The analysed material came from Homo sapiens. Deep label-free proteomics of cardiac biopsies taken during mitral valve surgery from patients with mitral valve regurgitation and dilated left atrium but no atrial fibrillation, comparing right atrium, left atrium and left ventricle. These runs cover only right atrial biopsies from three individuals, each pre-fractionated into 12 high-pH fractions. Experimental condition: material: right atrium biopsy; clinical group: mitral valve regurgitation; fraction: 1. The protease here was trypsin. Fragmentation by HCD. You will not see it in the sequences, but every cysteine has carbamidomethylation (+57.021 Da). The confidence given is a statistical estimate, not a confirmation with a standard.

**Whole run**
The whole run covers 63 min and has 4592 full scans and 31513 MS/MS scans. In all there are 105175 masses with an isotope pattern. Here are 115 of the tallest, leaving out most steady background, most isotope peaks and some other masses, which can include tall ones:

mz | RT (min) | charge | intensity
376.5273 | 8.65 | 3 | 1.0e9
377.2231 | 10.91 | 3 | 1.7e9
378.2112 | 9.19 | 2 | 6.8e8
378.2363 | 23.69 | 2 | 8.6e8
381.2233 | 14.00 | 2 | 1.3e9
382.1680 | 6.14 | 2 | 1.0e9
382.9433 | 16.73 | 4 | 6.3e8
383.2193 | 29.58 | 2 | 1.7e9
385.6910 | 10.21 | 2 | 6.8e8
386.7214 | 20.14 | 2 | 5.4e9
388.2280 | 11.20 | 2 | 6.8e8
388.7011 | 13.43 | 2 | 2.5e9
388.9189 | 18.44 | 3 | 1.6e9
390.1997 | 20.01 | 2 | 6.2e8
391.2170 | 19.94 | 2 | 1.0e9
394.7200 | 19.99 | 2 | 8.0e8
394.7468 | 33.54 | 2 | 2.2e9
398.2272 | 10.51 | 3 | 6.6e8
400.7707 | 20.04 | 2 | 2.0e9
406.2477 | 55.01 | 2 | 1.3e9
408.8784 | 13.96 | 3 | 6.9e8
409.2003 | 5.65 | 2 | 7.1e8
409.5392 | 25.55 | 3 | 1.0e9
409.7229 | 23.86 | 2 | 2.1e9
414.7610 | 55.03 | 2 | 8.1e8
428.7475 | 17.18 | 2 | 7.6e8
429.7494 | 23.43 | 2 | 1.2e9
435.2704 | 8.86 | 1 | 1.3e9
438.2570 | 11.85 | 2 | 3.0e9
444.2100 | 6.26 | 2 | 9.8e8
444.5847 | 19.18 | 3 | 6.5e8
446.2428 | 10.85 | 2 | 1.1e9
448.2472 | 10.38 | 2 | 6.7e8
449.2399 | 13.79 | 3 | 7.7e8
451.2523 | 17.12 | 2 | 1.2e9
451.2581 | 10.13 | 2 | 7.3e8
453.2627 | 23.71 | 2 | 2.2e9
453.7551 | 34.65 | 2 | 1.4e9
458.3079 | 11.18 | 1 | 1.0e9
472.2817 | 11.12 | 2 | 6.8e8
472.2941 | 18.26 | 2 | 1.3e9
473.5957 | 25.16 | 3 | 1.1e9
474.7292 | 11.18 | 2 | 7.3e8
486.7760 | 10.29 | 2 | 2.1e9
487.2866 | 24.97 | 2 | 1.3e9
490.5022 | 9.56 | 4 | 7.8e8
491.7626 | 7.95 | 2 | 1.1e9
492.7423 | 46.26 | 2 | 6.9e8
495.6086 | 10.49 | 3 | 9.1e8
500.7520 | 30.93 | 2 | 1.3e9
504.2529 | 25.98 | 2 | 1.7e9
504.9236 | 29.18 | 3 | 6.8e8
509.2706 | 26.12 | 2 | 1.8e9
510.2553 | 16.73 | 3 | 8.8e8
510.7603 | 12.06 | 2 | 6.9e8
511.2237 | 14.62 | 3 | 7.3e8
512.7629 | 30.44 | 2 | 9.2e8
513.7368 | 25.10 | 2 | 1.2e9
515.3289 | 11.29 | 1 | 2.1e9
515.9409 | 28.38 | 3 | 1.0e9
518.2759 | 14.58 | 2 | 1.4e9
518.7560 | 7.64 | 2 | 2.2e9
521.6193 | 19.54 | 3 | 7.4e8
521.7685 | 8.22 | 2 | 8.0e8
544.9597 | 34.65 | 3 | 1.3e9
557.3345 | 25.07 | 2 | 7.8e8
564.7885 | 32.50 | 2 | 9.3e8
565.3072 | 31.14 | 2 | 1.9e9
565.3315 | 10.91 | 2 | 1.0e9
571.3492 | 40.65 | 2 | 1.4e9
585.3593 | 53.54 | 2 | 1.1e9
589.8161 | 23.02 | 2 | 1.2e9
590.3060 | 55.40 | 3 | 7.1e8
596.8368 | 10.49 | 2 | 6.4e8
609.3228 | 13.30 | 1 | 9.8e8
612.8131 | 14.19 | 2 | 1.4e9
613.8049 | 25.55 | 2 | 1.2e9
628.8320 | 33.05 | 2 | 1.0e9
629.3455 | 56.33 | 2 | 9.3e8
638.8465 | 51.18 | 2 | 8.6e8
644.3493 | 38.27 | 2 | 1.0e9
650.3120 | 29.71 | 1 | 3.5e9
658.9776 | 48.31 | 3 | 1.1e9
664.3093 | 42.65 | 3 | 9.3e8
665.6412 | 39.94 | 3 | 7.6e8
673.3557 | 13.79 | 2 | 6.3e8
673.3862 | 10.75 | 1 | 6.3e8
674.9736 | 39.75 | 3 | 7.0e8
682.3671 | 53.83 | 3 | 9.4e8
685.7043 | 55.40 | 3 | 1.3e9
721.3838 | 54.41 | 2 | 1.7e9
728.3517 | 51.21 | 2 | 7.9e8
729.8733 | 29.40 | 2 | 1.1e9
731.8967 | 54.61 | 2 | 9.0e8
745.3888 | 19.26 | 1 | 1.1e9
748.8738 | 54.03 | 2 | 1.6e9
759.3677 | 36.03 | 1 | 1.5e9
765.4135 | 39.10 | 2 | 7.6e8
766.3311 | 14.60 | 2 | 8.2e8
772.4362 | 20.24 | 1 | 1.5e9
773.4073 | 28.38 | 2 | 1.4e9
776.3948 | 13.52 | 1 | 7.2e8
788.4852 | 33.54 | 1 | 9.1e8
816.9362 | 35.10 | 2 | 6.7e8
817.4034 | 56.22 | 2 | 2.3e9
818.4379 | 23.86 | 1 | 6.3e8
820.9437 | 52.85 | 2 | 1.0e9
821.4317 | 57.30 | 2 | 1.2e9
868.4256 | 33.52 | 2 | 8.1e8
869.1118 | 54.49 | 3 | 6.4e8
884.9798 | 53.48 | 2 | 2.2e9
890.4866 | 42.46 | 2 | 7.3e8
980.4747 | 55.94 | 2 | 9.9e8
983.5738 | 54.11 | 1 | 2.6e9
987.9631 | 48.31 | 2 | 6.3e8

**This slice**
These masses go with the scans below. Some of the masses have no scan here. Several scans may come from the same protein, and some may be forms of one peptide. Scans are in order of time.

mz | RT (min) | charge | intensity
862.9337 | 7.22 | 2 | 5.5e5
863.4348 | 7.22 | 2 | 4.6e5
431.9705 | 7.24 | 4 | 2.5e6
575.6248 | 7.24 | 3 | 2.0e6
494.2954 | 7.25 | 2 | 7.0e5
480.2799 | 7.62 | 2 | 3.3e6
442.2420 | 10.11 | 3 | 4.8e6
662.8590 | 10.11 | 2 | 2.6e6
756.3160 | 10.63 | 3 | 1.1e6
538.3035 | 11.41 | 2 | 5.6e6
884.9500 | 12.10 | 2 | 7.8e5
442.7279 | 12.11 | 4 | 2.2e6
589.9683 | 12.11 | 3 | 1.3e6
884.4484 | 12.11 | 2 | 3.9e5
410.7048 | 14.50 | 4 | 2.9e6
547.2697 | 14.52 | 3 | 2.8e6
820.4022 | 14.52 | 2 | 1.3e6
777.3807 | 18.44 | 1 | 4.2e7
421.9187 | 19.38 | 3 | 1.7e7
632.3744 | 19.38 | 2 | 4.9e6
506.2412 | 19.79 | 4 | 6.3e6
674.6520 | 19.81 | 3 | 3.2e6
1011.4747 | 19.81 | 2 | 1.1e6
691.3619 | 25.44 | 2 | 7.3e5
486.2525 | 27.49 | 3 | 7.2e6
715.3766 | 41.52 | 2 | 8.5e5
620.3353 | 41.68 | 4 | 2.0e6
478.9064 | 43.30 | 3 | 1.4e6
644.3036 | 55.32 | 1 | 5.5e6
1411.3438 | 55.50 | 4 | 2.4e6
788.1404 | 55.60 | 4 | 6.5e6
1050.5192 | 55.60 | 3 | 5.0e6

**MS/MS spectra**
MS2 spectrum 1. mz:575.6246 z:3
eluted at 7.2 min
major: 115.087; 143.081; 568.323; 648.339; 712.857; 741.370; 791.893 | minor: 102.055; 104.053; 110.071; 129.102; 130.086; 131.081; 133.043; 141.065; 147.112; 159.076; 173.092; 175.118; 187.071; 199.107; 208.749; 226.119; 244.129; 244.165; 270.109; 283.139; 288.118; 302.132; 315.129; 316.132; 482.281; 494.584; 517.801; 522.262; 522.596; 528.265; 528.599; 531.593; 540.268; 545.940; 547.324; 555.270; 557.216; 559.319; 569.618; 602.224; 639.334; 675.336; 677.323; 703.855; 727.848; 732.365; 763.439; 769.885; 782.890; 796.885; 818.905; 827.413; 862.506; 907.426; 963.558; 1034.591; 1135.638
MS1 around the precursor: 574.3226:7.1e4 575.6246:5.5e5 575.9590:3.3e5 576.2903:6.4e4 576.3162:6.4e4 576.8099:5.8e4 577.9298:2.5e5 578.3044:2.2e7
Suggested sequence: AATGECTATVGKRSSTK
ID confidence: very high
Not ruled out: none
Source protein: Kininogen-1 (KNG1, P01042)
Peak identities: y14^2 = 741.370, y15^2 = 791.893, y12^2 = 648.339, a2 = 115.087, b2 = 143.081, y13^2 = 712.857, y11^2 = 568.323, y1-H2O = 129.102, y7 = 763.439, y9 = 963.558, precursor-H2O^3 = 569.618, y14-H2O^2 = 732.365, y10^2 = 517.801, int. TG = 159.076, y15^3 M+1 = 528.599, y15-H2O^2 = 782.890, y11 = 1135.638, y15^3 = 528.265, y16^2 = 827.413, y10 = 1034.591, y1 = 147.112, b3 = 244.129, y12-H2O^2 = 639.334, y13-H2O^2 = 703.855, y8 = 862.506, y9^2 = 482.281, int. TGE = 288.118, int. TG-H2O = 141.065, int. TGE-H2O = 270.109, immonium E = 102.055, int. TG-CO = 131.081, int. AT = 173.092, int. GE = 187.071, y14^3 = 494.584, y16-NH3^2 = 818.905, immonium C(cam) = 133.043, y1-NH3 = 130.086, b4-H2O = 283.139, y11-H2O^2 = 559.319, b3-H2O = 226.119

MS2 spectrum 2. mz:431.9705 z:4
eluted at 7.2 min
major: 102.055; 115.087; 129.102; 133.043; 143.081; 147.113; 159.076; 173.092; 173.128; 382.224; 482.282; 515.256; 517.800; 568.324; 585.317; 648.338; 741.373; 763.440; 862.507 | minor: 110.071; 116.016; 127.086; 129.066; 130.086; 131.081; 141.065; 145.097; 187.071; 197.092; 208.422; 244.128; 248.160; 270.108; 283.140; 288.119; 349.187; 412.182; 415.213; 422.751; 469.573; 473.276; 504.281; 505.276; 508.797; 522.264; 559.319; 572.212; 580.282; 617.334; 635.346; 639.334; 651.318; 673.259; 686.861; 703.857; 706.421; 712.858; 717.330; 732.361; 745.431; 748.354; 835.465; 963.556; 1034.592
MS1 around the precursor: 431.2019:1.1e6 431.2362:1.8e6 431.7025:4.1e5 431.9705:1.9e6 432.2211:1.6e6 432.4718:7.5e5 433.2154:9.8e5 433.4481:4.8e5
The same neutral mass as scan 1, in a different charge state and at about the same time. Recurring here: that scan's y9, y9^2, y10, y10^2, y11^2, y12^2, y13^2 and y14^2.
Suggested sequence: AATGECTATVGKRSSTK
ID confidence: very high
Not ruled out: none
Source protein: Kininogen-1 (KNG1, P01042)
Peak identities: a2 = 115.087, y9^2 = 482.282, y10^2 = 517.800, y12^2 = 648.338, y7 = 763.440, y11^2 = 568.324, y1-H2O = 129.102, b2 = 143.081, int. TG = 159.076, y14^2 = 741.373, immonium C(cam) = 133.043, y1 = 147.113, y7^2 = 382.224, immonium E = 102.055, int. AT = 173.092, y8 = 862.507, y9 = 963.556, y10-H2O^2 = 508.797, int. AT-CO = 145.097, y11-H2O^2 = 559.319, int. TG-CO = 131.081, y1-NH3 = 130.086, int. TGE = 288.119, y12-H2O^2 = 639.334, int. GE = 187.071, y13^2 = 712.858, int. TG-H2O = 141.065, y13-H2O^2 = 703.857, y9-H2O^2 = 473.276, y10 = 1034.592, b7-H2O = 673.259, b3 = 244.128, y7-H2O = 745.431, b4-H2O = 283.140, int. TGE-H2O = 270.108, y14-H2O^2 = 732.361, b6-H2O = 572.212, b5-H2O = 412.182, y8-H2O^2 = 422.751, y2 = 248.160, y6 = 706.421

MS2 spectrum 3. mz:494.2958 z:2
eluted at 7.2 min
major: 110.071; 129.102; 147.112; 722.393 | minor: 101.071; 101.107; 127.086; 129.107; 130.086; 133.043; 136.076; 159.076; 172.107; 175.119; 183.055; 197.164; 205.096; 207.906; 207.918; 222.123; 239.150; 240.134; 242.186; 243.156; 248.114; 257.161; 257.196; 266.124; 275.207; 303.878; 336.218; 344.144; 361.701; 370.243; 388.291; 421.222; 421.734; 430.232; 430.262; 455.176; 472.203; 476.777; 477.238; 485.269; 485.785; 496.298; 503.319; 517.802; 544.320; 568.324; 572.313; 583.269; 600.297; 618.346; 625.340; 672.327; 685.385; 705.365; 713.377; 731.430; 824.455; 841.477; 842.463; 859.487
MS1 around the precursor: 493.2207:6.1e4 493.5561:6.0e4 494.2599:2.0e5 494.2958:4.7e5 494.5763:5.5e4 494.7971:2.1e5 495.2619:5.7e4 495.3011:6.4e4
Suggested sequence: KQIDDLKK
ID confidence: very high
Not ruled out: none
Source protein: Ataxin-2 (ATXN2, Q99700)
Peak identities: y1-H2O = 129.102, y1 = 147.112, y6 = 731.430, y7 = 859.487, y1-NH3 = 130.086, y7-NH3 = 842.463, b7 = 841.477, y3 = 388.291, b5 = 600.297, y2 = 275.207, b2-NH3 = 240.134, y5 = 618.346, int. IDD = 344.144, b6 = 713.377, b2-H2O = 239.150, y4 = 503.319, precursor-NH3^2 = 485.785, b5-NH3 = 583.269, a1 = 101.107, immonium Q = 101.071, b4 = 485.269, b3 = 370.243, y2-H2O = 257.196, a6 = 685.385, int. QIDD = 472.203, y7-NH3^2 = 421.734, b2 = 257.161, y4-H2O^2 = 243.156, b7-NH3 = 824.455

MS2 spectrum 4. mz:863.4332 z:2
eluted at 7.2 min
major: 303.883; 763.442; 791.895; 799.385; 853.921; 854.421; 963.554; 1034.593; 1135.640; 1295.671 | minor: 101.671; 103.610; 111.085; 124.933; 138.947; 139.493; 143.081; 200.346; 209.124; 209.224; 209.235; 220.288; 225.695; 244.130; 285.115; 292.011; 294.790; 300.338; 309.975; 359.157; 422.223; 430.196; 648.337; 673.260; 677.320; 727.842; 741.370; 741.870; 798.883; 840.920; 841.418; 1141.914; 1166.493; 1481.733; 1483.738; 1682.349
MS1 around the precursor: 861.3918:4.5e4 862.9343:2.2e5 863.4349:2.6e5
Suggested sequence: AATGECTATVGKRSSTK picked at isotope +1
ID confidence: very high
Not ruled out: none
Source protein: Kininogen-1 (KNG1, P01042)
Peak identities: y7 = 763.442, y15^2 = 791.895, precursor-NH3^2 = 854.421, y9 = 963.554, y12 = 1295.671, y10 = 1034.593, precursor-H2O^2 = 853.921, y11 = 1135.640, y14^2 M+1 = 741.870, y14^2 = 741.370, y12^2 = 648.337, y4 = 422.223, b7-H2O = 673.260, y14 = 1481.733, b5 = 430.196, b2 = 143.081, int. ATGE = 359.157, b3 = 244.130

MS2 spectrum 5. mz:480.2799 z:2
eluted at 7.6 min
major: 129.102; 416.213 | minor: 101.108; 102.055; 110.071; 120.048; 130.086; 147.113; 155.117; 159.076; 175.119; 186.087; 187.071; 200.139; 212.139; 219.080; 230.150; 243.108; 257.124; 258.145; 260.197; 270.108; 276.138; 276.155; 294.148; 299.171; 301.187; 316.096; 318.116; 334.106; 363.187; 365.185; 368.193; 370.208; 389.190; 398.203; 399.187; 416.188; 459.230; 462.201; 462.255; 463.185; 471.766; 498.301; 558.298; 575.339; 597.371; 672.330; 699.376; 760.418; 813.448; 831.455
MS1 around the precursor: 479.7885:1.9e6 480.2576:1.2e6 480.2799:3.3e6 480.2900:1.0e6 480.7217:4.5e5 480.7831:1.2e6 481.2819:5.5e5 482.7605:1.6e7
Suggested sequence: KAGQLVSEK
ID confidence: very high
Not ruled out: none
Source protein: Nebulin-related-anchoring protein (NRAP, Q86VF7)
Peak identities: y1-H2O = 129.102, y1 = 147.113, y8 = 831.455, y7 = 760.418, y1-NH3 = 130.086, y3 = 363.187, precursor-NH3^2 = 471.766, y4 = 462.255, b8 = 813.448, y5 = 575.339, int. AGQL = 370.208, y2-H2O = 258.145, int. AGQ = 257.124, int. GQL = 299.171, b6 = 597.371, b5 = 498.301, a1 = 101.108, b4-NH3 = 368.193, immonium E = 102.055, y2 = 276.155, b2 = 200.139

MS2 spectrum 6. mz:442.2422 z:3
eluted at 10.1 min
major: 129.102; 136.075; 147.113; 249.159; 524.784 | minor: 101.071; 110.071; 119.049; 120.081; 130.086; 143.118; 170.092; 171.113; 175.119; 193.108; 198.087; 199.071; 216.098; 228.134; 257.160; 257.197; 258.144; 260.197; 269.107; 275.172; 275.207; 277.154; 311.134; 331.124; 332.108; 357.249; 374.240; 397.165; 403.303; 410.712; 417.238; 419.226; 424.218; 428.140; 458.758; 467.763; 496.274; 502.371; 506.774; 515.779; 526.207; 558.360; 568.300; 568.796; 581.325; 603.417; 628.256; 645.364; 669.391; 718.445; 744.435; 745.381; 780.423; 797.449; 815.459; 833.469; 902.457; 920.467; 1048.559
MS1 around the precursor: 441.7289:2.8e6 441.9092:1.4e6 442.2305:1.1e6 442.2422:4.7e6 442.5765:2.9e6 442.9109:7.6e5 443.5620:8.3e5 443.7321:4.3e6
Suggested sequence: YLGGTDDTVKKK
ID confidence: very high
Not ruled out: none
Source protein: Liver carboxylesterase 1 (CES1, P23141)
Peak identities: immonium Y = 136.075, a2 = 249.159, y1-H2O = 129.102, y10^2 = 524.784, y1 = 147.113, y10-H2O^2 = 515.779, y1-NH3 = 130.086, int. LG-CO = 143.118, y7 = 833.469, y6 = 718.445, y2 = 275.207, y11^2 = 581.325, y5 = 603.417, y9^2 = 496.274, y2-H2O = 257.197, y3 = 403.303, y8^2 = 467.763, int. GGT = 216.098, y10 = 1048.559, b2 = 277.154, y8-H2O^2 = 458.758, int. LG = 171.113, int. TDD = 332.108, int. GGT-H2O = 198.087, int. LGG = 228.134, y4 = 502.371, y7^2 = 417.238, y7-H2O = 815.459, int. GGTD = 331.124

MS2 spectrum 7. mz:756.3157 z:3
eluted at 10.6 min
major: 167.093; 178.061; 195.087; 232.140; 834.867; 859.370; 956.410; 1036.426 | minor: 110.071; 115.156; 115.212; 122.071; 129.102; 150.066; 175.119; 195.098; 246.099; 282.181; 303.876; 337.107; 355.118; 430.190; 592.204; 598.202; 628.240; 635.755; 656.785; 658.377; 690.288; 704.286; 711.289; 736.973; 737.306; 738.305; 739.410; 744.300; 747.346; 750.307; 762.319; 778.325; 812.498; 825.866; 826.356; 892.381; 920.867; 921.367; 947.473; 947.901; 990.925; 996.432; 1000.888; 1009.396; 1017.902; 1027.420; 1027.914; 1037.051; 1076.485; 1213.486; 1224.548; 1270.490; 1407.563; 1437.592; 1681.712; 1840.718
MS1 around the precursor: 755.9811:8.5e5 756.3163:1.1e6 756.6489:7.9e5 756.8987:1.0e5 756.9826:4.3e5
Suggested sequence: GHCQDINECRHPGTCPDGR picked at isotope +1
ID confidence: very high
Not ruled out: none
Source protein: Latent-transforming growth factor beta-binding protein 2 (LTBP2, Q14767)
Peak identities: b2 = 195.087, y17^2 = 1036.426, y2 = 232.140, a2 = 167.093, y8 = 859.370, y16^2 = 956.410, y14^2 = 834.867, b3^2 = 178.061, b17^2 = 1017.902, b3 = 355.118, y15^2 = 892.381, y11^2 = 656.785, y13^2 = 778.325, y18^3 M+1 = 737.306, immonium H = 110.071, y17-NH3^2 = 1027.914, precursor-NH3^3 = 750.307, y16-NH3^2 = 947.901, y8^2 = 430.190, y9 = 996.432, y18^3 = 736.973, b11^2 = 704.286, y1 = 175.119, b5 = 598.202, b11 = 1407.563, int. PGTCPD = 628.240, y17-H2O^2 = 1027.420, y14-NH3^2 = 826.356, b6 = 711.289, b3-H2O = 337.107, b17-NH3^2 = 1009.396, y7 = 762.319, b10^2 = 635.755, y14-H2O^2 = 825.866

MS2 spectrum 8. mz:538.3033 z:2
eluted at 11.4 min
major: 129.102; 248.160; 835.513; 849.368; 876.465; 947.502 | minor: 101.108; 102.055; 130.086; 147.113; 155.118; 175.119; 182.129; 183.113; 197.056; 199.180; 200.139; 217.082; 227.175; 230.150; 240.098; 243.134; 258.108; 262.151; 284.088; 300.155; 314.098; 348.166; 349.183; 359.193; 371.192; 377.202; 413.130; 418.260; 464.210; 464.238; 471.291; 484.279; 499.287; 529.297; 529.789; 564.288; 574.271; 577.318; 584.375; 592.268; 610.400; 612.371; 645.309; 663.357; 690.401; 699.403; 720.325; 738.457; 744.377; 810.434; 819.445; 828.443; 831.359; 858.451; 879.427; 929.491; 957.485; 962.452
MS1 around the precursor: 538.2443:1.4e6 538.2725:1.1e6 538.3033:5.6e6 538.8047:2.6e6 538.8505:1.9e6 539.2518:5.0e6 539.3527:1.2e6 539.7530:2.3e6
Suggested sequence: KAGELISETK
ID confidence: very high
Not ruled out: none
Source protein: Nebulin-related-anchoring protein (NRAP, Q86VF7)
Peak identities: y1-H2O = 129.102, y9 = 947.502, y8 = 876.465, y2 = 248.160, y4 = 464.238, int. LI-CO = 199.180, y1 = 147.113, b8 = 828.443, precursor-NH3^2 = 529.789, y6 = 690.401, b9 = 929.491, y5 = 577.318, y1-NH3 = 130.086, int. LI = 227.175, b6 = 612.371, a1 = 101.108, int. AGEL = 371.192, y2-H2O = 230.150, b2 = 200.139, precursor-H2O^2 = 529.297, b2-NH3 = 183.113, int. AGE = 258.108, int. GEL = 300.155, b5 = 499.287, b7 = 699.403, int. SE = 217.082, b8-H2O = 810.434, y3-H2O = 359.193, y3 = 377.202, immonium E = 102.055, y8-H2O = 858.451, b2-H2O = 182.129, a6 = 584.375, y7 = 819.445, a5 = 471.291, int. AGE-H2O = 240.098, int. EL = 243.134

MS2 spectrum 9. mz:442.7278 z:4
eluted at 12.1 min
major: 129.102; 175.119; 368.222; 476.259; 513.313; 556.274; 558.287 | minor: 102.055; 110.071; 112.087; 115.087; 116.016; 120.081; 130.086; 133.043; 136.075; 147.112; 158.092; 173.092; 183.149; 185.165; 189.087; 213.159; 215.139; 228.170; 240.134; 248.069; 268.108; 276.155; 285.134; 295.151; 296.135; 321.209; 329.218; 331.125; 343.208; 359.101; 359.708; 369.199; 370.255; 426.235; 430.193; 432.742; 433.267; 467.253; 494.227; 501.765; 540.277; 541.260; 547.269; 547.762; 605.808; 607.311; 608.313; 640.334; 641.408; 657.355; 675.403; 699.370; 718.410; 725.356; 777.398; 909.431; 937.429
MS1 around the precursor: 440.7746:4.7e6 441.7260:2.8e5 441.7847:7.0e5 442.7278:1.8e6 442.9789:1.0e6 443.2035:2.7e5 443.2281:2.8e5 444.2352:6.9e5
Suggested sequence: KVTNDVCSEPLRGHR
ID confidence: very high
Not ruled out: none
Source protein: Latent-transforming growth factor beta-binding protein 2 (LTBP2, Q14767)
Peak identities: y9^2 = 556.274, b5 = 558.287, y8^2 = 476.259, y6^2 = 368.222, y1 = 175.119, y6-NH3 = 718.410, immonium C(cam) = 133.043, y9-NH3^2 = 547.762, b5-NH3 = 541.260, y6-NH3^2 = 359.708, int. TND = 331.125, y2-NH3 = 295.151, y1-NH3 = 158.092, y7^2 = 432.742, y14^3 = 547.269, b4-NH3 = 426.235, b6 = 657.355, y10^2 = 605.808, b3 = 329.218, b2 = 228.170, int. VTND = 430.193, immonium H = 110.071, y8-H2O^2 = 467.253, y3 = 369.199, immonium E = 102.055, int. CS = 248.069, b6-NH3 = 640.334, b5-H2O = 540.277, immonium R-NH3 = 112.087

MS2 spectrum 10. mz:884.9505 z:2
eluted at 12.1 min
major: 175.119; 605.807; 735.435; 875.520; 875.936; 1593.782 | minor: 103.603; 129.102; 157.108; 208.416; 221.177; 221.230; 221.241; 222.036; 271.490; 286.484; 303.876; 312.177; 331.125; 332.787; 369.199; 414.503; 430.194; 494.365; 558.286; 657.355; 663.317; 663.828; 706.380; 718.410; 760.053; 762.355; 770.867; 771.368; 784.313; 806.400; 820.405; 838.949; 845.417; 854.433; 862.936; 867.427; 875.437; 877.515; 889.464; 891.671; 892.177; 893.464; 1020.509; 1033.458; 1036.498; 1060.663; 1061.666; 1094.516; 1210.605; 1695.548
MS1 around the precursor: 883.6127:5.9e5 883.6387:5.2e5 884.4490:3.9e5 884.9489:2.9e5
Suggested sequence: KVTNDVCSEPLRGHR picked at isotope +1
ID confidence: very high
Not ruled out: none
Source protein: Latent-transforming growth factor beta-binding protein 2 (LTBP2, Q14767)
Peak identities: precursor-NH3^2 = 875.936, y1 = 175.119, y10^2 = 605.807, b14 = 1593.782, y6 = 735.435, precursor-H2O^2 = 875.437, b5 = 558.286, y10 = 1210.605, y3 = 369.199, b9 = 1033.458, y13^2 M+1 = 771.368, y13^2 = 770.867, y6-NH3 = 718.410, y9-NH3 = 1094.516, y13-NH3^2 = 762.355, y14^2 = 820.405, b6 = 657.355, y2 = 312.177, int. TND = 331.125, y1-H2O = 157.108, y11^2 = 663.317, int. VTND = 430.194

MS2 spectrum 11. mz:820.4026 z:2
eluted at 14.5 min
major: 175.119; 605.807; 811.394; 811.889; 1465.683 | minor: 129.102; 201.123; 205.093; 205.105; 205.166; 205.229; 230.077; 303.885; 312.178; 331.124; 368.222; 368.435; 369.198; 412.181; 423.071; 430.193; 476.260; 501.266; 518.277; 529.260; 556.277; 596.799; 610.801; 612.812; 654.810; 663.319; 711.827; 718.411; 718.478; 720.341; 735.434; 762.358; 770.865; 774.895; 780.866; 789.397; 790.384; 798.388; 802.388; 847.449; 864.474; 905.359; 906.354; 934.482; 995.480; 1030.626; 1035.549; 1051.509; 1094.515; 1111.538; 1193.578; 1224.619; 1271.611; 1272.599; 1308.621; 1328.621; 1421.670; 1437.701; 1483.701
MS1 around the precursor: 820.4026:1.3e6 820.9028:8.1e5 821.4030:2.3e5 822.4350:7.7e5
Against scan 9, the neutral mass is about 128.09 Da lighter. Recurring here: that scan's y1, y3, y8^2, y9^2 and y10^2. Shifted by that mass: scan 9's b3 to 201.123 (b2 here), b5 to 430.193 (b4 here), b6 to 529.260 (b5 here).
Suggested sequence: VTNDVCSEPLRGHR
ID confidence: very high
Not ruled out: none
Source protein: Latent-transforming growth factor beta-binding protein 2 (LTBP2, Q14767)
Peak identities: y10^2 = 605.807, y1 = 175.119, precursor-NH3^2 = 811.889, b13 = 1465.683, precursor-H2O^2 = 811.394, y9-NH3 = 1094.515, y6 = 735.434, y6-NH3 = 718.411, b4 = 430.193, y3 = 369.198, y8-NH3 = 934.482, y12^2 = 720.341, y13^2 = 770.865, int. TND = 331.124, y9^2 = 556.277, b2 = 201.123, y11^2 = 663.319, y9 = 1111.538, y10-NH3 = 1193.578, y8^2 = 476.260, b11 = 1271.611, y12-NH3^2 = 711.827, y11-NH3^2 = 654.810, b5 = 529.260, y7-NH3 = 847.449, y11-NH3 = 1308.621, y2 = 312.178, b12 = 1328.621, a5 = 501.266, y7 = 864.474, b8 = 905.359, y10-H2O^2 = 596.799, int. ND = 230.077, y13-NH3^2 = 762.358, y12-H2O = 1421.670, b4-H2O = 412.181

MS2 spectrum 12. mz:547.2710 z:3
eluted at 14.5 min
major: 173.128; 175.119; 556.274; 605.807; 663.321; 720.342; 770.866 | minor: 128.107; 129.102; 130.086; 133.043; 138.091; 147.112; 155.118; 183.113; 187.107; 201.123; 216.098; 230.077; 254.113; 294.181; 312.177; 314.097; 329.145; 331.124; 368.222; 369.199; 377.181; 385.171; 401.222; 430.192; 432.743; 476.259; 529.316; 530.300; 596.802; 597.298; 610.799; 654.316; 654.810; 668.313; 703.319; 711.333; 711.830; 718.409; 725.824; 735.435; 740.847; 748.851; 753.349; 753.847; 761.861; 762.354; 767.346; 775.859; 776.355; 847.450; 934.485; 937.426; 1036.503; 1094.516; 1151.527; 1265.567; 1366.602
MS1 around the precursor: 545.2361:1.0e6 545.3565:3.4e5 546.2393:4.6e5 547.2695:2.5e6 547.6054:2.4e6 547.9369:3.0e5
Same neutral mass as scan 11, in a different charge state and at about the same time. Shared peaks include that scan's y3, y6, y8^2, y9^2, y10^2, y11^2, y12^2 and y13^2.
Suggested sequence: VTNDVCSEPLRGHR
ID confidence: very high
Not ruled out: none
Source protein: Latent-transforming growth factor beta-binding protein 2 (LTBP2, Q14767)
Peak identities: y12^2 = 720.342, y10^2 = 605.807, y13^2 = 770.866, y9^2 = 556.274, y11^2 = 663.321, a2 = 173.128, y1 = 175.119, b2 = 201.123, y12-NH3^2 = 711.830, y6^2 = 368.222, y8^2 = 476.259, y13-NH3^2 = 762.354, y6-NH3 = 718.409, int. ND = 230.077, int. TND = 331.124, y13-H2O^2 = 761.861, b4 = 430.192, int. TN = 216.098, y9-NH3 = 1094.516, y8-NH3 = 934.485, y3 = 369.199, int. NDV = 329.145, y10-NH3^2 = 597.298, y6 = 735.435, b2-H2O = 183.113, y12-H2O^2 = 711.333, y11-H2O^2 = 654.316, y11-NH3^2 = 654.810, immonium C(cam) = 133.043, y7^2 = 432.743, y7-NH3 = 847.450, y2 = 312.177, y10-H2O^2 = 596.802

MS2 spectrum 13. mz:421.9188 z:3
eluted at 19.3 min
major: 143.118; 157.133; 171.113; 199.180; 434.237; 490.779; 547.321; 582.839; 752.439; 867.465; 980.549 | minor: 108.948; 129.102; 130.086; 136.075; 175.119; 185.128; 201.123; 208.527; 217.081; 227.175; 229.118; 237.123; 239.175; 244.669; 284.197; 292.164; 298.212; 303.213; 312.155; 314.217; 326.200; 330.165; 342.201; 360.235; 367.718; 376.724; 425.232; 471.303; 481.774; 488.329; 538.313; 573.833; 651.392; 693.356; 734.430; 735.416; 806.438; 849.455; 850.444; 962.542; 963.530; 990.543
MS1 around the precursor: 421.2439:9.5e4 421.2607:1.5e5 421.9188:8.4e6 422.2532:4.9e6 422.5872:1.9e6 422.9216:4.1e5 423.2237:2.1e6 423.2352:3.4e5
Suggested sequence: VAIIDTYKGKR
ID confidence: very high
Not ruled out: none
Source protein: Platelet glycoprotein 4 (CD36, P16671)
Peak identities: y7 = 867.465, y8^2 = 490.779, a2 = 143.118, y8 = 980.549, y6 = 752.439, y7^2 = 434.237, y9^2 = 547.321, int. AI-CO = 157.133, y10^2 = 582.839, int. II-CO = 199.180, b2 = 171.113, y6^2 = 376.724, y4 = 488.329, int. AI = 185.128, y1 = 175.119, y5 = 651.392, y3 = 360.235, y8-H2O^2 = 481.774, int. II = 227.175, y7-H2O^2 = 425.232, int. ID = 229.118, y7-NH3 = 850.444, y7-H2O = 849.455, immonium Y = 136.075, y9-H2O^2 = 538.313, int. IID = 342.201, int. ID-CO = 201.123, y8-H2O = 962.542, y5^2 = 326.200, int. IDT = 330.165, y8-NH3 = 963.530, int. DT = 217.081, y6-H2O^2 = 367.718, int. IDT-H2O = 312.155, b3 = 284.197, y4-NH3 = 471.303, y2 = 303.213, int. YK = 292.164, y10-H2O^2 = 573.833, int. AII = 298.212, y6-NH3 = 735.416, y6-H2O = 734.430, y4^2 = 244.669, int. KGK = 314.217

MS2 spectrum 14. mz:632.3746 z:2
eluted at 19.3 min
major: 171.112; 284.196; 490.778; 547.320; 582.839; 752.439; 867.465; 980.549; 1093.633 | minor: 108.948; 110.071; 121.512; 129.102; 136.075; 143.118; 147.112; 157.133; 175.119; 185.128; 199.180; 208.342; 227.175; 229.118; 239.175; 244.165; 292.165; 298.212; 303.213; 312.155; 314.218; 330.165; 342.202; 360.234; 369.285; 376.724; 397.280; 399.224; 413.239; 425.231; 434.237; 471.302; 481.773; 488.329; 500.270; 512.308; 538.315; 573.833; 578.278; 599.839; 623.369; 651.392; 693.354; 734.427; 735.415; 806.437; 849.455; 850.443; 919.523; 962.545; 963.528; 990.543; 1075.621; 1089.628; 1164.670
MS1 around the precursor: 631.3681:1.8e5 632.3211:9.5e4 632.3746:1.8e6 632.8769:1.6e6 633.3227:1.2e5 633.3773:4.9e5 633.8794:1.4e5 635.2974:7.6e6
Same neutral mass as scan 13, in a different charge state and at about the same time. The peaks in common include that scan's y6, y6^2, y7, y7^2, y8, y8^2, y9^2 and y10^2.
Suggested sequence: VAIIDTYKGKR
ID confidence: very high
Not ruled out: none
Source protein: Platelet glycoprotein 4 (CD36, P16671)
Peak identities: y7 = 867.465, y8 = 980.549, y6 = 752.439, b2 = 171.112, y9^2 = 547.320, y8^2 = 490.778, b3 = 284.196, y9 = 1093.633, y10^2 = 582.839, a2 = 143.118, y1 = 175.119, y5 = 651.392, y7^2 = 434.237, y3 = 360.234, int. II-CO = 199.180, y4 = 488.329, y10 = 1164.670, y6^2 = 376.724, int. AI-CO = 157.133, y7-H2O = 849.455, y8-H2O = 962.545, int. AI = 185.128, y7-NH3 = 850.443, int. II = 227.175, y8-NH3 = 963.528, int. IID = 342.202, precursor-H2O^2 = 623.369, y8-H2O^2 = 481.773, y9-H2O^2 = 538.315, a4 = 369.285, y10-H2O^2 = 573.833, immonium Y = 136.075, y7-H2O^2 = 425.231, y9-H2O = 1075.621, int. ID = 229.118, b4 = 397.280, y2 = 303.213, int. IDT = 330.165, y6-H2O = 734.427, int. KGK = 314.218, int. AIID = 413.239, y4-NH3 = 471.302, b5 = 512.308, b10 = 1089.628, int. YK = 292.165, y6-NH3 = 735.415, int. AII = 298.212, int. IDT-H2O = 312.155

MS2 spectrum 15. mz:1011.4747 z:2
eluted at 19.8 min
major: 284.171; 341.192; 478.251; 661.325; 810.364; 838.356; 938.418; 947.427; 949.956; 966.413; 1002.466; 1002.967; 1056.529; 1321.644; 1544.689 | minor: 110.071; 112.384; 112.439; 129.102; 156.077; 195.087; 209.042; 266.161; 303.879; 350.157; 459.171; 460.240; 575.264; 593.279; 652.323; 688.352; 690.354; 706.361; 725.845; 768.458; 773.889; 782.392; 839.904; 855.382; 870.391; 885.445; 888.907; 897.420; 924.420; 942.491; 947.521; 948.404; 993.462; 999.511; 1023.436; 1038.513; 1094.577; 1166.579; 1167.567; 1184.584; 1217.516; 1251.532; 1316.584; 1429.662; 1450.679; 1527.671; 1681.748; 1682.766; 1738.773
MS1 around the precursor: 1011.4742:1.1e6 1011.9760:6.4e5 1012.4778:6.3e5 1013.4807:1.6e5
Suggested sequence: LDDDLEHQGGHVLDHGHK
ID confidence: very high
Not ruled out: none
Source protein: Kininogen-1 (KNG1, P01042)
Peak identities: y4 = 478.251, precursor-NH3^2 = 1002.967, precursor-H2O^2 = 1002.466, b14 = 1544.689, y10 = 1056.529, b8 = 966.413, b7 = 838.356, y12 = 1321.644, a7 = 810.364, y2 = 284.171, b17^2 = 938.418, y12^2 = 661.325, y3 = 341.192, y11-NH3 = 1167.567, y16^2 = 897.420, b11 = 1217.516, b12 = 1316.584, y6 = 706.361, b8-H2O = 948.404, y5 = 593.279, immonium H = 110.071, y16-NH3^2 = 888.907, b13 = 1429.662, y2-H2O = 266.161, y15^2 = 839.904, y4-H2O = 460.240, int. GH = 195.087, b4 = 459.171, y10-H2O = 1038.513, y11 = 1184.584, y12-H2O^2 = 652.323, y11-H2O = 1166.579, y14^2 = 782.392, y9 = 999.511, b9 = 1023.436, y13^2 = 725.845, y8 = 942.491, b15 M+1 = 1682.766, y13 = 1450.679, y1-H2O = 129.102, b15 = 1681.748, y5-H2O = 575.264, b14-NH3 = 1527.671, b16 = 1738.773, y6-H2O = 688.352

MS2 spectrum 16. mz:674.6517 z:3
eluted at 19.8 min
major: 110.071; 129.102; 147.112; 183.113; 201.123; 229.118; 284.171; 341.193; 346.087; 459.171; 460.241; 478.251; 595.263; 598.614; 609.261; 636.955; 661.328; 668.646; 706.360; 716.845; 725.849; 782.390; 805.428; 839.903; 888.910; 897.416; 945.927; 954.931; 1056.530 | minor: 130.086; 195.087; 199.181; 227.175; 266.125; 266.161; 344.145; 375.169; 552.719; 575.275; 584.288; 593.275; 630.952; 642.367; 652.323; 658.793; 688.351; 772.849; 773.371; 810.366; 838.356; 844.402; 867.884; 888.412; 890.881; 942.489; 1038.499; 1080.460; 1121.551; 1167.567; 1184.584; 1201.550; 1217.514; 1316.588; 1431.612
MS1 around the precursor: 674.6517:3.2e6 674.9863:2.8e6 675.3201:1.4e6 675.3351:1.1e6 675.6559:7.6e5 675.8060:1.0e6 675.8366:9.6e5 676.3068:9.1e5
The same neutral mass as scan 15, in a different charge state and at about the same time. Shared peaks include scan 15's y8, y10, y11, y12^2, y13^2, y14^2, y15^2 and y16^2.
Suggested sequence: LDDDLEHQGGHVLDHGHK
ID confidence: very high
Not ruled out: none
Source protein: Kininogen-1 (KNG1, P01042)
Peak identities: y4 = 478.251, immonium H = 110.071, y17^2 = 954.931, y16^2 = 897.416, y12^2 = 661.328, y6 = 706.360, b2 = 229.118, a2 = 201.123, b11^2 = 609.261, y7 = 805.428, y10 = 1056.530, b4 = 459.171, y1-H2O = 129.102, int. DDD = 346.087, y17-H2O^2 = 945.927, y2 = 284.171, y14^2 = 782.390, y13-H2O^2 = 716.845, y15^2 = 839.903, y13^2 = 725.849, y17^3 = 636.955, y16^3 = 598.614, y4-H2O = 460.241, y1 = 147.112, y16-NH3^2 = 888.910, precursor-H2O^3 = 668.646, y3 = 341.193, y5 = 593.275, b3 = 344.145, y2-H2O = 266.161, int. GH = 195.087, y16-H2O^2 = 888.412, y11-NH3^2 = 584.288, y12-H2O^2 = 652.323, y11-NH3 = 1167.567, b12 = 1316.588, b10 = 1080.460, a7 = 810.366, y6-H2O = 688.351, y1-NH3 = 130.086, b14^2 = 772.849, b12^2 = 658.793, b7 = 838.356, int. HQ = 266.125, y11 = 1184.584, y8 = 942.489, b11 = 1217.514

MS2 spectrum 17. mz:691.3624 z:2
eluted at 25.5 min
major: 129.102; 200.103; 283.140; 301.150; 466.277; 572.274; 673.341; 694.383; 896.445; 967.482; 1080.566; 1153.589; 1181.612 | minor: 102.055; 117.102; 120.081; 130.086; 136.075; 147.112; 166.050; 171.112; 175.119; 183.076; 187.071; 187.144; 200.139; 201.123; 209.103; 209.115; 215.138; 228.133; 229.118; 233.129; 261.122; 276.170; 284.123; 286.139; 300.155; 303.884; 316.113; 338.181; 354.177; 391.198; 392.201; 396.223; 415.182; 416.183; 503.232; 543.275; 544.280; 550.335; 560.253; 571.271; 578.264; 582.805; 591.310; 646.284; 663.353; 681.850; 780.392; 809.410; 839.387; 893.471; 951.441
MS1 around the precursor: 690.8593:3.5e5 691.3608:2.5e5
Suggested sequence: AQTLASDLDYRK picked at isotope +1
ID confidence: very high
Not ruled out: none
Source protein: Nebulin-related-anchoring protein (NRAP, Q86VF7)
Peak identities: y8 = 967.482, b2 = 200.103, y10 = 1181.612, y7 = 896.445, y1-H2O = 129.102, y3 = 466.277, b3 = 301.150, b3-H2O = 283.140, y9 = 1080.566, y5 = 694.383, b2-NH3 = 183.076, int. DL = 229.118, int. TL-CO = 187.144, int. TL = 215.138, y6 = 809.410, y10^2 = 591.310, b4-H2O = 396.223, immonium Y = 136.075, y1-NH3 = 130.086, int. DL-CO = 201.123, y1 = 147.112, precursor-H2O^2 = 681.850, b3-NH3 = 284.123

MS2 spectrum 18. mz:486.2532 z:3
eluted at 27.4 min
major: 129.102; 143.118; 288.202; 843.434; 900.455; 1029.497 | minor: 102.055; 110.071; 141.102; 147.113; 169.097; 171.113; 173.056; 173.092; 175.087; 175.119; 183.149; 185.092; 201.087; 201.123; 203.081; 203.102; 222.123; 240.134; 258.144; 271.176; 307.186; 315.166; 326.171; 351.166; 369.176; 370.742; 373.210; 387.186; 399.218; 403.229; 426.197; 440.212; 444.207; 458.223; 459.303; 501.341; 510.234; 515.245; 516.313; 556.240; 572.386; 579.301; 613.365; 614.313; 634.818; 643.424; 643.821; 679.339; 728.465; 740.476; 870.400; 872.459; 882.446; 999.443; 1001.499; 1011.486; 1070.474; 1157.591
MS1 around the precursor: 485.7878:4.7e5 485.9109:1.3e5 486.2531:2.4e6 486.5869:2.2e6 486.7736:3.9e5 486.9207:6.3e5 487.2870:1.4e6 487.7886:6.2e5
Suggested sequence: no peptide assigned

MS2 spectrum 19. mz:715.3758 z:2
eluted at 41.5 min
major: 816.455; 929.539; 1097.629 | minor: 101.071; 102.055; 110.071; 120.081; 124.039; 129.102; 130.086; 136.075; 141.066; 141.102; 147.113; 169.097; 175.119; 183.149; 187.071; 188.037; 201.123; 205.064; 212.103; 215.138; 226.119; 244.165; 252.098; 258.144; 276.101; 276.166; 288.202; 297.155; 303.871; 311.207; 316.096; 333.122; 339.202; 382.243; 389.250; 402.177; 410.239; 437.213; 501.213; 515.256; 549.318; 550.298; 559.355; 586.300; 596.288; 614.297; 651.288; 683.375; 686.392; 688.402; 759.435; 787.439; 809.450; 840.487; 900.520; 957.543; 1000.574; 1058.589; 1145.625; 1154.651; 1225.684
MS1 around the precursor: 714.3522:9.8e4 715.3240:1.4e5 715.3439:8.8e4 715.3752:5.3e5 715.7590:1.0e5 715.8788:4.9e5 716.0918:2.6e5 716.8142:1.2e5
Suggested sequence: GM[Oxidation]AGPAIGAEGILTR
ID confidence: very high
Not ruled out: none
Source protein: Nebulin-related-anchoring protein (NRAP, Q86VF7)
Peak identities: y8 = 816.455, y11 = 1097.629, y9 = 929.539, y12 = 1154.651, y13 = 1225.684, b2 = 205.064, y5 = 559.355, b6-CH4SO = 437.213, y1 = 175.119, y11^2 = 549.318, y7 = 759.435, y10 = 1000.574, int. AGP = 226.119, b7-CH4SO = 550.298, int. PA = 169.097, y6 = 688.402, b4 = 333.122, y3 = 389.250, int. AGPA = 297.155, b3 = 276.101, immonium E = 102.055, int. PAIGA = 410.239, b2-CH4SO = 141.066, b6 = 501.213, b7-H2O = 596.288, int. PA-CO = 141.102, b3-CH4SO = 212.103, int. GPAI = 339.202, y2 = 276.166, int. EG = 187.071, a7 = 586.300, b7 = 614.297, precursor-CH4SO^2 = 683.375, int. LT = 215.138

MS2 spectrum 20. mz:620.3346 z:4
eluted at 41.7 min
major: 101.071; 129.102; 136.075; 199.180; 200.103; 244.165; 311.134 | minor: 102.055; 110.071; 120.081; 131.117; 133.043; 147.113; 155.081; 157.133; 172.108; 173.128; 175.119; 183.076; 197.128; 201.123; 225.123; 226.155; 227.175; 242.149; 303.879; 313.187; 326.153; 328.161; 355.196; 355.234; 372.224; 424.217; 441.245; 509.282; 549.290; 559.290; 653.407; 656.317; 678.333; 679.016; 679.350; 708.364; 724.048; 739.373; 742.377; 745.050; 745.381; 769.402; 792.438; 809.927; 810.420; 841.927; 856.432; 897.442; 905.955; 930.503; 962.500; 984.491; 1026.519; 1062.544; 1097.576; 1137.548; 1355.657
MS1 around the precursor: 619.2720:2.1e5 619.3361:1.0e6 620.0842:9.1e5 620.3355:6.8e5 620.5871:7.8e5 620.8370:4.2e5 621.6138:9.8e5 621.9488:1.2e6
Suggested sequence: LLQAQLQAQKEELQSLM[Oxidation]HQPK picked at isotope +1
ID confidence: very high
Not ruled out: none
Source protein: Pre-B-cell leukemia transcription factor-interacting protein 1 (PBXIP1, Q96AQ6)
Peak identities: a2 = 199.180, y1-H2O = 129.102, immonium Q = 101.071, y2 = 244.165, int. QA = 200.103, y14^2 = 841.927, y7 = 856.432, b2 = 227.175, int. LQ = 242.149, y16^2 = 962.500, y1 = 147.113, y15-NH3^2 = 897.442, y15^2 = 905.955, int. QAQ = 328.161, immonium H = 110.071, y12^2 = 742.377, y8 = 984.491, y5 = 656.317, y2-H2O = 226.155, y7-CH4SO = 792.438, y17^2 = 1026.519, y6 = 769.402, int. QA-CO = 172.108, int. LQAQ = 441.245, int. SL-CO = 173.128, y18^3 = 708.364, b3 = 355.234, y16-CH4SO^2 = 930.503, y3-NH3 = 355.196, y9 = 1097.576, y9^2 = 549.290, immonium E = 102.055, y14-CH4SO^2 = 809.927, y3 = 372.224, int. LQA = 313.187, int. SL = 201.123, y11 = 1355.657, y11^2 = 678.333, y4 = 509.282

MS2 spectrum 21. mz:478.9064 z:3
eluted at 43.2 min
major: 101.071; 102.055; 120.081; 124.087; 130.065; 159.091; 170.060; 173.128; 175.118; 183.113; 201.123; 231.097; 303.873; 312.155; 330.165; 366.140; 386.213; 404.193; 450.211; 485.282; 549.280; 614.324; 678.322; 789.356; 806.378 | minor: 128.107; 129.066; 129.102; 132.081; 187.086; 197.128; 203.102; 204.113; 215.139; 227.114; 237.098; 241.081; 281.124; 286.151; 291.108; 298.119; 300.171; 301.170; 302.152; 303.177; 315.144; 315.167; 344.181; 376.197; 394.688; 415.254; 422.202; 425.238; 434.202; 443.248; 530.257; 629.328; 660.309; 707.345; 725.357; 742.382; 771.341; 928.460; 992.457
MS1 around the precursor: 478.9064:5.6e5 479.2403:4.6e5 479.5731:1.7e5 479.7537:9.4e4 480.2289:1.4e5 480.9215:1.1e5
Suggested sequence: VTEIWQEVM[Oxidation]QR
ID confidence: very high
Not ruled out: none
Source protein: Extracellular superoxide dismutase [Cu-Zn] (SOD3, P08294)
Peak identities: immonium W = 159.091, y5 = 678.322, y5-CH4SO = 614.324, b3-H2O = 312.155, y3 = 450.211, y4-CH4SO = 485.282, y4 = 549.280, b3 = 330.165, b2-H2O = 183.113, y3-CH4SO = 386.213, b2 = 201.123, int. TE = 231.097, immonium E = 102.055, a2 = 173.128, y6-NH3 = 789.356, y6 = 806.378, immonium Q = 101.071, y1 = 175.118, b4 = 443.248, int. TEI = 344.181, y2 = 303.177, y6-CH4SO = 742.382, y7-CH4SO = 928.460, a4 = 415.254, b5 = 629.328, int. WQ = 315.144, y7 = 992.457, y6-H2O^2 = 394.688, int. IW = 300.171, int. TEIW = 530.257, y5-H2O = 660.309, y2-NH3 = 286.151, int. TE-CO = 203.102, b4-H2O = 425.238

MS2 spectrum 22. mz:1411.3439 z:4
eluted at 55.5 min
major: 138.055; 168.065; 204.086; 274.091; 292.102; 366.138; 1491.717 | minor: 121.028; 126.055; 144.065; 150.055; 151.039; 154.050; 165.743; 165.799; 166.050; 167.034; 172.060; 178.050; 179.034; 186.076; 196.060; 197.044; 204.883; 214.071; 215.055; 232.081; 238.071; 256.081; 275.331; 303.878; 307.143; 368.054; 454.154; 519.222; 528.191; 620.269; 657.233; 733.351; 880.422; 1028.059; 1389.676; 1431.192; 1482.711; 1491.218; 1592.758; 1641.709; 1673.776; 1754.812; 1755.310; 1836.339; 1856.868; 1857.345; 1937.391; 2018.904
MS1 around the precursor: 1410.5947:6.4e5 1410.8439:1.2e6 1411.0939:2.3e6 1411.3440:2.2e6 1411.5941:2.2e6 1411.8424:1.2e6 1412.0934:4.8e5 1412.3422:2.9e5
Suggested sequence: ITYSIVQTNCSKENFLFLTPDCK, glycosylated (about 2864 Da of glycan, composition uncertain)
ID confidence: high
Not ruled out: none
Source protein: Kininogen-1 (KNG1, P01042)
Peak identities: oxonium HexNAc = 204.086, oxonium HexHexNAc = 366.138, oxonium HexNAc fragment = 138.055, oxonium HexNAc-2H2O = 168.065, Y1^2 M+1 = 1491.717, oxonium HexNAc-H2O = 186.076, Y1^2 = 1491.218, Y4^2 M+1 = 1755.310, y4 = 519.222, y2 = 307.143, y5 = 620.269, oxonium Hex2HexNAc = 528.191, oxonium HexNAc fragment = 144.065, Y0^2 = 1389.676, Y4^2 = 1754.812, Y3^2 = 1673.776, Y2^2 = 1592.758, y7 = 880.422, y6 = 733.351

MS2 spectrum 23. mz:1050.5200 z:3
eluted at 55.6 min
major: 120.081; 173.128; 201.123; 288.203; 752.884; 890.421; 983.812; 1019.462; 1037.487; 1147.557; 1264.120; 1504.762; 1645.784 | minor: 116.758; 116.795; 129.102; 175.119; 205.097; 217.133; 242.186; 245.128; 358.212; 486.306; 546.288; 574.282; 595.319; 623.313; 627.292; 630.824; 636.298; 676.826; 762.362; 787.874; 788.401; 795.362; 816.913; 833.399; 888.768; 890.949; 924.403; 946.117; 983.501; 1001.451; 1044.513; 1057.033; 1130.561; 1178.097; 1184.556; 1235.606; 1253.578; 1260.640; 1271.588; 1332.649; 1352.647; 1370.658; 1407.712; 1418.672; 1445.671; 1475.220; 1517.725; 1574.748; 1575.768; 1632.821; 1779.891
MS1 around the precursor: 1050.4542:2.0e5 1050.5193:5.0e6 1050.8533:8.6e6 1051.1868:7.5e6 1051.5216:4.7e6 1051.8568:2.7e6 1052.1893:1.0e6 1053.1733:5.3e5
Suggested sequence: TVIGDHGDELFSVFGAPFLKEGASEEEIR
ID confidence: very high
Not ruled out: none
Source protein: Liver carboxylesterase 1 (CES1, P23141)
Peak identities: y13^2 = 752.884, y13 = 1504.762, y9 = 1019.462, y8 = 890.421, y10 = 1147.557, b16 = 1645.784, immonium F = 120.081, y27^3 = 983.812, b2 = 201.123, a2 = 173.128, y2 = 288.203, b10 = 1037.487, y23^2 = 1264.120, b12-H2O = 1253.578, b11 = 1184.556, int. PF = 245.128, y11 = 1260.640, b12-H2O^2 = 627.292, b13 = 1370.658, b12 = 1271.588, y15 = 1632.821, b13-H2O = 1352.647, y26^3 = 946.117, int. PFL = 358.212, y26^2 = 1418.672, y15^2 = 816.913, precursor-H2O^3 = 1044.513, b6 = 623.313, y6 = 762.362, b9 = 924.403, y14^2 = 788.401, y1 = 175.119, y10^2 = 574.282, y24^2 = 1332.649, int. PF-CO = 217.133, b8 = 795.362, y16 = 1779.891, y11^2 = 630.824, y4 = 546.288, b13-H2O^2 = 676.826, b15 = 1574.748, y12 = 1407.712, b12^2 = 636.298, b14 = 1517.725, y7 = 833.399, a6 = 595.319, y19^2 = 1057.033, y27^2 = 1475.220, b21^2 = 1130.561, int. PFLK = 486.306, y18^2 = 983.501, int. LK = 242.186, y21^2 = 1178.097, int. FG = 205.097, b15^2 = 787.874, y22^2 = 1235.606, y9-H2O = 1001.451

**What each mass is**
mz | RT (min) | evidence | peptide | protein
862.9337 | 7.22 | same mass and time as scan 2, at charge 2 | AATGECTATVGKRSSTK | KNG1
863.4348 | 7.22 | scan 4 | AATGECTATVGKRSSTK picked at isotope +1 | KNG1
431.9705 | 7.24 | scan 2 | AATGECTATVGKRSSTK | KNG1
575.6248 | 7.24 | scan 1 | AATGECTATVGKRSSTK | KNG1
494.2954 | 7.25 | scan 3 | KQIDDLKK | ATXN2
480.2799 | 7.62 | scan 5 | KAGQLVSEK | NRAP
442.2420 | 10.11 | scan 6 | YLGGTDDTVKKK | CES1
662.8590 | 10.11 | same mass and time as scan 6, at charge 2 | YLGGTDDTVKKK | CES1
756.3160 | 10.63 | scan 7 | GHCQDINECRHPGTCPDGR picked at isotope +1 | LTBP2
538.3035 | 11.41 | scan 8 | KAGELISETK | NRAP
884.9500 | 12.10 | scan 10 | KVTNDVCSEPLRGHR picked at isotope +1 | LTBP2
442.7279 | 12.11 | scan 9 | KVTNDVCSEPLRGHR | LTBP2
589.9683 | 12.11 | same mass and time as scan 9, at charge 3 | KVTNDVCSEPLRGHR | LTBP2
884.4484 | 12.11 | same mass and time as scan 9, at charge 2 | KVTNDVCSEPLRGHR | LTBP2
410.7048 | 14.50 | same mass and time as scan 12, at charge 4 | VTNDVCSEPLRGHR | LTBP2
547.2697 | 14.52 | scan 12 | VTNDVCSEPLRGHR | LTBP2
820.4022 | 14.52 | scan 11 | VTNDVCSEPLRGHR | LTBP2
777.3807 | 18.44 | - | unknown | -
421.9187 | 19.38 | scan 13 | VAIIDTYKGKR | CD36
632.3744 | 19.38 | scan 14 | VAIIDTYKGKR | CD36
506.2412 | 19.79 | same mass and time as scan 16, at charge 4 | LDDDLEHQGGHVLDHGHK | KNG1
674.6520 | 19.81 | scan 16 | LDDDLEHQGGHVLDHGHK | KNG1
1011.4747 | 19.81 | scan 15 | LDDDLEHQGGHVLDHGHK | KNG1
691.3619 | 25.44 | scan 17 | AQTLASDLDYRK picked at isotope +1 | NRAP
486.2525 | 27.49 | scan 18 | unknown | -
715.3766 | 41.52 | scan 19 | GM[Oxidation]AGPAIGAEGILTR | NRAP
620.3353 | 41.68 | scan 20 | LLQAQLQAQKEELQSLM[Oxidation]HQPK picked at isotope +1 | PBXIP1
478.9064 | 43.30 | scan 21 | VTEIWQEVM[Oxidation]QR | SOD3
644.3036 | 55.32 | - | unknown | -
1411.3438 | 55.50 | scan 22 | ITYSIVQTNCSKENFLFLTPDCK with an N-glycan of about 2864 Da, composition not settled | KNG1
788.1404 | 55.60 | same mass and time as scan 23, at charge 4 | TVIGDHGDELFSVFGAPFLKEGASEEEIR | CES1
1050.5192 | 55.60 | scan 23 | TVIGDHGDELFSVFGAPFLKEGASEEEIR | CES1

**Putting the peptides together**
- Scans 1, 2, 4, 15, 16 and 22: 3 peptides of Kininogen-1 (KNG1, P01042). These scans cover residues 102-118, 197-219 and 479-496 of its 644 residues.
- Scans 5, 8, 17 and 19: 4 peptides of Nebulin-related-anchoring protein (NRAP, Q86VF7). These scans cover residues 274-288, 643-654, 708-716 and 1437-1446 of its 1730 residues.
- Scans 6 and 23: 2 peptides of Liver carboxylesterase 1 (CES1, P23141). These scans cover residues 403-414 and 463-491 of its 567 residues.
- Scans 7, 9, 10, 11 and 12: 3 peptides of Latent-transforming growth factor beta-binding protein 2 (LTBP2, Q14767). These scans cover residues 966-984 and 1589-1603 of its 1821 residues.